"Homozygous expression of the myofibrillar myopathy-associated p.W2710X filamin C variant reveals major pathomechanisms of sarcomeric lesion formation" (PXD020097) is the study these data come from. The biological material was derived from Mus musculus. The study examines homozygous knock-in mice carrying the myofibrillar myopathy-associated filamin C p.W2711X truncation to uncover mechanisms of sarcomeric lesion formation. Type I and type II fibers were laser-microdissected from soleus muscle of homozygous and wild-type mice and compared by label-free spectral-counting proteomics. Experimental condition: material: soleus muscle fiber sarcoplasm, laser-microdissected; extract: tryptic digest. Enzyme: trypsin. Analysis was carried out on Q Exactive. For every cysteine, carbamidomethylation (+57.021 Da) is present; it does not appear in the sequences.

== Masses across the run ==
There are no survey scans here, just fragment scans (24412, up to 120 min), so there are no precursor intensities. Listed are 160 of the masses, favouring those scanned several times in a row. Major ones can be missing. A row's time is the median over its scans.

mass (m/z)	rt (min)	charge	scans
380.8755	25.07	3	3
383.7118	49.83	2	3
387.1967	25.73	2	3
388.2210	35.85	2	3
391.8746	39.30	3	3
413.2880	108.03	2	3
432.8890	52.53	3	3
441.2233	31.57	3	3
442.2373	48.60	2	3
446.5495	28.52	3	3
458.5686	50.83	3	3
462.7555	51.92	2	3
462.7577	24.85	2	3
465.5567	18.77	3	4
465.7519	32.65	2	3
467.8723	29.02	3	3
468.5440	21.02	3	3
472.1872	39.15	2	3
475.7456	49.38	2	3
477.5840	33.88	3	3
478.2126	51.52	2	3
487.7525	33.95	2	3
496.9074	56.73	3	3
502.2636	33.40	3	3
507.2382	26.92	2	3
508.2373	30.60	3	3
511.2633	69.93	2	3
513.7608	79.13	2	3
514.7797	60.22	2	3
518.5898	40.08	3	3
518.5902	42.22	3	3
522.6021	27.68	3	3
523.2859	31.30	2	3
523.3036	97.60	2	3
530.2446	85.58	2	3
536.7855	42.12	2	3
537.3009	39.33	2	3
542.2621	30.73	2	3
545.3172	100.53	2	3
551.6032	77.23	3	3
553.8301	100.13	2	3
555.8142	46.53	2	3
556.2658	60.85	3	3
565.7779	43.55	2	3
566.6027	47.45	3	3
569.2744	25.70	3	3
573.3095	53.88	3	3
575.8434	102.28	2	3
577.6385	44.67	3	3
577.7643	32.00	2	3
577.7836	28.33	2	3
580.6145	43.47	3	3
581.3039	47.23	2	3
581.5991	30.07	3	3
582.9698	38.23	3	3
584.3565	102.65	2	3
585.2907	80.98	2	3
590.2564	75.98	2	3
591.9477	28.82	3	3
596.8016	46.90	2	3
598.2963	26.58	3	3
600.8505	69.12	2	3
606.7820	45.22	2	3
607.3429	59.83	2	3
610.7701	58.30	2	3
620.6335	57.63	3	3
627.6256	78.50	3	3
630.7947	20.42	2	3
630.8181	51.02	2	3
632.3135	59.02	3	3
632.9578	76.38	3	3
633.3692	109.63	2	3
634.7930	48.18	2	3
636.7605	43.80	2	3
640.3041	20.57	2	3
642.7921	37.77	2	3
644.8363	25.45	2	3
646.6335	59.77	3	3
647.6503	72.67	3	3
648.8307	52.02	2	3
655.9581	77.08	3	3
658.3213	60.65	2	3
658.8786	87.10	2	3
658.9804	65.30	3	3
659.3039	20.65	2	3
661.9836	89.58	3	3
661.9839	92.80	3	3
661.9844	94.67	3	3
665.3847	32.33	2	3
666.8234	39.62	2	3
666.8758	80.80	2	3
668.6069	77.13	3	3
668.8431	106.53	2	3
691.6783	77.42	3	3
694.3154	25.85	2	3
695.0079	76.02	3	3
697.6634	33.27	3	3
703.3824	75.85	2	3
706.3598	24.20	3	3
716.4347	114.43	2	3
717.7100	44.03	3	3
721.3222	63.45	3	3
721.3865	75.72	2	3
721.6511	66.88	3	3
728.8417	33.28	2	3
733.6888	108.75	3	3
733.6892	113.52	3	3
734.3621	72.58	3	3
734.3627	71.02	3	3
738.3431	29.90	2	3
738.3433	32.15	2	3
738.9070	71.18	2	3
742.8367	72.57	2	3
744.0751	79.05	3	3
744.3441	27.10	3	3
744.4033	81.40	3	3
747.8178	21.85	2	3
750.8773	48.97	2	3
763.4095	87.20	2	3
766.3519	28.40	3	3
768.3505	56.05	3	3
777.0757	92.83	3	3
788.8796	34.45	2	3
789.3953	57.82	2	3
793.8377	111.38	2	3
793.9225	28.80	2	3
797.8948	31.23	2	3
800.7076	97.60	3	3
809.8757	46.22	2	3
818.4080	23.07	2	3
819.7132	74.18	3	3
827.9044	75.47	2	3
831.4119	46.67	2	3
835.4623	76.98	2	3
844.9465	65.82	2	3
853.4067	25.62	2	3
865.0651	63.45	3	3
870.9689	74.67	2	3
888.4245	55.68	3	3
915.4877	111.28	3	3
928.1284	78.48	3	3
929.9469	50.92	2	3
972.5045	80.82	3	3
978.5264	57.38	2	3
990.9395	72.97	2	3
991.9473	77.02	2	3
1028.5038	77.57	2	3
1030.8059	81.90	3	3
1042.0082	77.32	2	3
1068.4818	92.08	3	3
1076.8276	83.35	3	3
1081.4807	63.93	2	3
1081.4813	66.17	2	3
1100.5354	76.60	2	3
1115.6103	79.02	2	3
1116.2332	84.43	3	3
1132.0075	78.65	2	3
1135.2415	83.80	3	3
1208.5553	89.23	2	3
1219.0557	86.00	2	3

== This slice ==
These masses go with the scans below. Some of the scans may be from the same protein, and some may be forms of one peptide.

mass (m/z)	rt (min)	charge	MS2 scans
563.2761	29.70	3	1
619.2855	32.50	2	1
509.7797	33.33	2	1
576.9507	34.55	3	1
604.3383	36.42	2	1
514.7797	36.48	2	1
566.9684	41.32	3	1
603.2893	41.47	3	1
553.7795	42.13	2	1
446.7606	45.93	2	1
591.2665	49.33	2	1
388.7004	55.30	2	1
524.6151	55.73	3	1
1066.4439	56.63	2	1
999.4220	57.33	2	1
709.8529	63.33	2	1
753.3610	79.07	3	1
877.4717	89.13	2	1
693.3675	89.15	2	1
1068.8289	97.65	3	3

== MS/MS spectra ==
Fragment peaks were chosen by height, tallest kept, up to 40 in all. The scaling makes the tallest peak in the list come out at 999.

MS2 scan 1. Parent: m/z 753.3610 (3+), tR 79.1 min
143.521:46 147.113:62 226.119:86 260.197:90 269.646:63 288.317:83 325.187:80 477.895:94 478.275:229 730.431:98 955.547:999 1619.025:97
Ranked matches:
1) EQEGTESDEGQLPQVLEELK (60%)
Fragment ions:
y1 147.113
int. PQ 226.119
y2 260.197
int. PQV 325.187
y8++ 478.275
y6 730.431
y8 955.547

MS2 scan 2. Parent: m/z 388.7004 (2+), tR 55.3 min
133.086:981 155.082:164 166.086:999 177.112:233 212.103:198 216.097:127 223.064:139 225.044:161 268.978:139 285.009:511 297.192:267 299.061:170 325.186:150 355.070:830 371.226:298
Ranked matches:
1) GPGLSQAF (98%)
Fragment ions:
b2 155.082
y1 166.086
b3 212.103
a4 297.192
b4 325.186

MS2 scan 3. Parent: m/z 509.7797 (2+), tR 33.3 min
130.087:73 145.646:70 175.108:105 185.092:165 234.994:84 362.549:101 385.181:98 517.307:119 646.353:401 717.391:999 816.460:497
Ranked matches:
1) STLATATTPR (60%)
Fragment ions:
b7 646.353
y7 717.391

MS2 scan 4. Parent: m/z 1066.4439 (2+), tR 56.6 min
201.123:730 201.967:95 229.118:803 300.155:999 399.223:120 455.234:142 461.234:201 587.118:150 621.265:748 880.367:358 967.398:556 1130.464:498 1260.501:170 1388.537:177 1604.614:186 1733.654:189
Ranked matches:
1) DLAVEDTEEYSCVCGQEK (99%)
Fragment ions:
a2 201.123
b2 229.118
b3 300.155
b4 399.223
y4 461.234
y5 621.265
y7 880.367
y8 967.398
y9 1130.464
y11 1388.537
y13 1604.614
y14 1733.654

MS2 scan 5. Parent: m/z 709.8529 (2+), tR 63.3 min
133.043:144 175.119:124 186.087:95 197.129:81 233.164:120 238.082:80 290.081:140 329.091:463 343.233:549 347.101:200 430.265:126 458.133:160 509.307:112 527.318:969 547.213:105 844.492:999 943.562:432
Ranked matches:
1) EGCEVGFIPSPVK (99%)
Fragment ions:
imm. C(cam) 133.043
int. PV 197.129
int. CE 290.081
b3-H2O 329.091
y3 343.233
b3 347.101
y4 430.265
b4-H2O 458.133
y5-H2O 509.307
y5 527.318
y8 844.492
y9 943.562

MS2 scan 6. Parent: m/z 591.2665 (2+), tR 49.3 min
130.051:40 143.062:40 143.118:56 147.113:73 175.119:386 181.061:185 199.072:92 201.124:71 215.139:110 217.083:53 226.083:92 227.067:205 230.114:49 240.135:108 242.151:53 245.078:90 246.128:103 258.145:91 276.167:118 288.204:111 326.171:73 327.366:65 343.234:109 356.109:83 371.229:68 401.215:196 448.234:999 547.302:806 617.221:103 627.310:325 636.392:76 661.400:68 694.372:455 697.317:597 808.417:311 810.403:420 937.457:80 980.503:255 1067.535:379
Ranked matches:
1) EDENFVCIR (99%)
Fragment ions:
y1 175.119
a2 217.083
b2-H2O 227.067
b2 245.078
y2 288.204
b3-H2O 356.109
y3 448.234
y4 547.302
b5-H2O 617.221
y5 694.372
y6 808.417
y7 937.457

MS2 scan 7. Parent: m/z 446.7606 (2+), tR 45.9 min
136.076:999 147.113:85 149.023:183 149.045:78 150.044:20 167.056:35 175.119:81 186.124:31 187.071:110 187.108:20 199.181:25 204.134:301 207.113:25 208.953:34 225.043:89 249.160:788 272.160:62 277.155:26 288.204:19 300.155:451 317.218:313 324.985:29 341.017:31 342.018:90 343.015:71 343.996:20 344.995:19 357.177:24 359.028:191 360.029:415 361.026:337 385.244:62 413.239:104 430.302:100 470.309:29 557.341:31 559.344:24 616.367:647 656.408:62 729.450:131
Ranked matches:
1) YIGEIIGK (99%)
Fragment ions:
imm. Y 136.076
y1 147.113
y2-H2O 186.124
int. GE 187.071
y2-NH3 187.108
y2 204.134
a2 249.160
b2 277.155
int. IGE 300.155
y3 317.218
int. IGEI 413.239
y4 430.302
y5 559.344
y6 616.367
y7 729.450

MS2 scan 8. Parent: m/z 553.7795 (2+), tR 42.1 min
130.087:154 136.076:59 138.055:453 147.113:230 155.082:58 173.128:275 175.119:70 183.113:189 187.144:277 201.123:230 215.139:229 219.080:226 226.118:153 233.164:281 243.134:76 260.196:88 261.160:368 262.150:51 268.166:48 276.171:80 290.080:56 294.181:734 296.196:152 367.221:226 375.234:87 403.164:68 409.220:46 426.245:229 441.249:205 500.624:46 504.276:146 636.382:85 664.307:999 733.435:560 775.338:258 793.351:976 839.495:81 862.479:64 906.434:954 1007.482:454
Ranked matches:
1) VTLECELSR (99%)
Fragment ions:
a2 173.128
y1 175.119
b2-H2O 183.113
int. TL-CO 187.144
b2 201.123
int. TL 215.139
int. LE 243.134
y2 262.150
int. EC 290.080
b3-H2O 296.196
y3 375.234
int. LEC 403.164
y4 504.276
y5 664.307
y6-H2O 775.338
y6 793.351
y7 906.434
y8 1007.482

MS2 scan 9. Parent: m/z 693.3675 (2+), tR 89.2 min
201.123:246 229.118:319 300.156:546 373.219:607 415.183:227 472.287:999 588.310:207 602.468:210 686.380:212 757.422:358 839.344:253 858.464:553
Ranked matches:
1) [Formyl]-SLADLTAVDVPTR (80%)
2) S[Formyl]LADLTAVDVPTR (5%)
Localization is not certain.
Fragment ions (best match):
a2 201.123
b2 229.118
b3 300.156
y3 373.219
b4 415.183
y4 472.287
y6 686.380
y7 757.422
y8 858.464

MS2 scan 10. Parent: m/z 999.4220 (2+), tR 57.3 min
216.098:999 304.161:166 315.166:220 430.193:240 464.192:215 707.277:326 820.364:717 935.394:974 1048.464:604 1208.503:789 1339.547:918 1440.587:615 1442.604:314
Ranked matches:
1) TNVDQTMCLDINECER (99%)
Fragment ions:
b2 216.098
y2 304.161
b3 315.166
b4 430.193
y3 464.192
y5 707.277
y6 820.364
y7 935.394
y8 1048.464
y9 1208.503
y10 1339.547
y11 1440.587

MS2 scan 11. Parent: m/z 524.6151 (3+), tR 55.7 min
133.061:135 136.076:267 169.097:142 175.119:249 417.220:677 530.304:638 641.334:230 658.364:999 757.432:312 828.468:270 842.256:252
Ranked matches:
1) VNQPASFAVQLNGAR (90%)
Fragment ions:
int. PA 169.097
y1 175.119
y4 417.220
y5 530.304
y6-NH3 641.334
y6 658.364
y7 757.432
y8 828.468

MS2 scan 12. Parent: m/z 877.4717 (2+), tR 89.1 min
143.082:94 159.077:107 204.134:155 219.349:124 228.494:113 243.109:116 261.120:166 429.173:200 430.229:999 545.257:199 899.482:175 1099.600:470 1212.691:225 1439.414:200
Ranked matches:
1) DAGQGLLTVQILDPEGK (90%)
Fragment ions:
a2 159.077
y2 204.134
int. GQG 243.109
b5 429.173
y4 430.229
y5 545.257
y8 899.482
y10 1099.600
y11 1212.691

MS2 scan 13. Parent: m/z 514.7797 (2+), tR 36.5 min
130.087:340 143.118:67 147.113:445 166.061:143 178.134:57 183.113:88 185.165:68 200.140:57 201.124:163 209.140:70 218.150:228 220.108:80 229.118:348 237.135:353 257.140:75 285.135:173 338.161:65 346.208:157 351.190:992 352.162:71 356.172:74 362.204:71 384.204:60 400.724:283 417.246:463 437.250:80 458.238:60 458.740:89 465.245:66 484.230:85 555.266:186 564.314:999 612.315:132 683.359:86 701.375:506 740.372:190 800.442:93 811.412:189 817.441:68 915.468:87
Ranked matches:
1) LDVHFAGAAK (99%)
Fragment ions:
y1-NH3 130.087
y1 147.113
y2-H2O 200.140
a2 201.124
int. VH-CO 209.140
y2 218.150
b2 229.118
int. VH 237.135
int. HF-CO 257.140
int. HF 285.135
y4 346.208
y7++ 351.190
int. DVH 352.162
int. HFA 356.172
int. VHF 384.204
y8++ 400.724
y5 417.246
a4 437.250
y9++ 458.238
b4 465.245
y6 564.314
b5 612.315
y7 701.375
b7 740.372
y8 800.442
b8 811.412
y9 915.468

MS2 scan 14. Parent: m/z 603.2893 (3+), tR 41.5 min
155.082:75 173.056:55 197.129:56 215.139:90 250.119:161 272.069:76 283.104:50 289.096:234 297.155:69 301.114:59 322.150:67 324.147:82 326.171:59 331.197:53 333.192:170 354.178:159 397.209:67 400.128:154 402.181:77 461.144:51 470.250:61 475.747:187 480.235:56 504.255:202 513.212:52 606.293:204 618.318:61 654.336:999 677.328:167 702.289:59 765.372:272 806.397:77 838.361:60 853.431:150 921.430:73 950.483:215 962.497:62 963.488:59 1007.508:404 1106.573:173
Ranked matches:
1) GDQCQLVGPAQPSHWK (99%)
Fragment ions:
int. GP 155.082
b2 173.056
b3-H2O 283.104
int. QC 289.096
int. PAQ 297.155
b3 301.114
int. PSH 322.150
int. HW 324.147
y2 333.192
int. GPAQ 354.178
int. CQL 402.181
b4 461.144
y3 470.250
y8++ 475.747
y9++ 504.255
y5 654.336
b6 702.289
y6-NH3 765.372
y7 853.431
y8 950.483
y9 1007.508
y10 1106.573

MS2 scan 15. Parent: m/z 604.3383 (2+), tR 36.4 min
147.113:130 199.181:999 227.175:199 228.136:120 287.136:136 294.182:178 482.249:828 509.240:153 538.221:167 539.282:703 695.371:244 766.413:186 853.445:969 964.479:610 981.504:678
Ranked matches:
1) IIQSAK[Formyl]TGSFK (90%)
Fragment ions:
y1 147.113
a2 199.181
b2 227.175
int. AK[Formyl] 228.136
int. QSA 287.136
y2 294.182
y9-H2O++ 482.249
y5 539.282
y6 695.371
y7 766.413
y8 853.445
y9-NH3 964.479
y9 981.504

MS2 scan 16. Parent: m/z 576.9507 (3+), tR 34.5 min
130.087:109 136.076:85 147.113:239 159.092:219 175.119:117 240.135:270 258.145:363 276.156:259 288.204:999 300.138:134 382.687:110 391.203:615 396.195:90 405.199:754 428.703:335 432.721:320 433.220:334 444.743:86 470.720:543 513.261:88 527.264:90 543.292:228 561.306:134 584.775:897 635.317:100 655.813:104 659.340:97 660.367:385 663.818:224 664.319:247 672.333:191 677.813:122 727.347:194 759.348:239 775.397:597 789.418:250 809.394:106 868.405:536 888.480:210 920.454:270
Ranked matches:
1) RKEEEHMIDWVEK (99%)
Fragment ions:
y1-NH3 130.087
y1 147.113
imm. W 159.092
y2-H2O 258.145
y2 276.156
b6-H2O++ 396.195
b6++ 405.199
b7++ 470.720
b8++ 527.264
b4 543.292
y4 561.306
b9++ 584.775
b5 672.333
b10++ 677.813
b11++ 727.347
y6 789.418
b6 809.394
y7 920.454

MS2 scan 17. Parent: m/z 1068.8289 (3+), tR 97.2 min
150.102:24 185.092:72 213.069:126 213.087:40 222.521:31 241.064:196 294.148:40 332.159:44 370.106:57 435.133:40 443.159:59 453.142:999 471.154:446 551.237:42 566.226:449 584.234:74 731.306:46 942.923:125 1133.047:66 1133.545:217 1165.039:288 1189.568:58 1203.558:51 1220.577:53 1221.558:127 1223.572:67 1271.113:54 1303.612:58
Ranked matches: unidentified

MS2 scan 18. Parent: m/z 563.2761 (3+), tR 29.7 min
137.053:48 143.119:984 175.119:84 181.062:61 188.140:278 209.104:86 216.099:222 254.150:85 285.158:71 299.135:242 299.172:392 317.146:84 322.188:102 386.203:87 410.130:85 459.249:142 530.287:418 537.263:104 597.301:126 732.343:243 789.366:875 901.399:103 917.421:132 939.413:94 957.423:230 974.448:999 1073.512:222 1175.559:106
Ranked matches: unknown

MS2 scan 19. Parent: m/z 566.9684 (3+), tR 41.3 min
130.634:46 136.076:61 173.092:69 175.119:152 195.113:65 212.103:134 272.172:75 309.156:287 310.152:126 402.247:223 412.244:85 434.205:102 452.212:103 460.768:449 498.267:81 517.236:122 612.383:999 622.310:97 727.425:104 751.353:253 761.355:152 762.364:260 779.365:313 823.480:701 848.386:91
Ranked matches:
1) ATHPPSSTPPNPLLNR (90%)
Fragment ions:
b2 173.092
y1 175.119
int. PP 195.113
int. PN 212.103
int. PPN 309.156
b3 310.152
y3 402.247
y7++ 412.244
y8++ 460.768
y5 612.383
b8-H2O 761.355
b8 779.365
y7 823.480

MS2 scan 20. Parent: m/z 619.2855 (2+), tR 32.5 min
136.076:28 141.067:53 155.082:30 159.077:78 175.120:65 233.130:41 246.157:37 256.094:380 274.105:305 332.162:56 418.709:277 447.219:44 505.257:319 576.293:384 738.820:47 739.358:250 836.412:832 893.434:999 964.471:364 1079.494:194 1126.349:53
Ranked matches:
1) ASDAGPYACVAR (99%)
Fragment ions:
imm. Y 136.076
b2-H2O 141.067
int. GP 155.082
b2 159.077
y1 175.120
y2 246.157
b3-H2O 256.094
b3 274.105
int. PYA 332.162
y7++ 418.709
y8++ 447.219
y4 505.257
y5 576.293
y6 739.358
y7 836.412
y8 893.434
y9 964.471
y10 1079.494

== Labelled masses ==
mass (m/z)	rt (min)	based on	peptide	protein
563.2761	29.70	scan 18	unlabelled	-
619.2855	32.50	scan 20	ASDAGPYACVAR	Myot
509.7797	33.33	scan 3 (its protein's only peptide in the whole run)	STLATATTPR (uncertain)	Cd44, if the peptide is right (rests on one peptide)
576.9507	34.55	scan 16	RKEEEHMIDWVEK	Atp5pb
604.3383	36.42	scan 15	IIQSAK[Formyl]TGSFK	Atp5mg
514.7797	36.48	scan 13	LDVHFAGAAK	Flnc
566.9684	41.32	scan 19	ATHPPSSTPPNPLLNR	Cacnb1
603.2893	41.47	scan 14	GDQCQLVGPAQPSHWK	Plec
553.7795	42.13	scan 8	VTLECELSR	Obscn
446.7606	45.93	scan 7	YIGEIIGK	Atp5mg
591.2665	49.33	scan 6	EDENFVCIR	Obscn
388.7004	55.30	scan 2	GPGLSQAF	Flnc
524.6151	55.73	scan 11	VNQPASFAVQLNGAR	Flnc
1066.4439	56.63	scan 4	DLAVEDTEEYSCVCGQEK	Obscn
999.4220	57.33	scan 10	TNVDQTMCLDINECER	Fbn1
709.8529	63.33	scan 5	EGCEVGFIPSPVK	Cacnb1
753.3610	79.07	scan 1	EQEGTESDEGQLPQVLEELK (uncertain)	Obscn, if the peptide is right
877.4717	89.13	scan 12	DAGQGLLTVQILDPEGK	Flnc
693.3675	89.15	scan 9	[Formyl]-SLADLTAVDVPTR (site uncertain)	Ndufs3
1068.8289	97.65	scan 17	unlabelled	-

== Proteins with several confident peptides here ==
- Scans 2, 11, 12 and 13: 4 peptides of Filamin-C (Flnc, Q8VHX6). These scans cover residues 903-912, 1569-1585, 2424-2438 and 2643-2650 of its 2726 residues.
- Scans 4, 6 and 8: 3 peptides of Obscurin (Obscn, A2AAJ9). These scans cover residues 2616-2624, 4718-4735 and 6002-6010 of its 8886 residues. Scan 1 may belong here too.
- Scans 5 and 19: 2 peptides of Voltage-dependent L-type calcium channel subunit beta-1 (Cacnb1, Q8R3Z5). These scans cover residues 152-164 and 411-426 of its 597 residues.
- Scans 7 and 15: 2 peptides of ATP synthase F(0) complex subunit g, mitochondrial (Atp5mg, Q9CPQ8). These scans cover residues 56-66 and 88-95 of its 103 residues.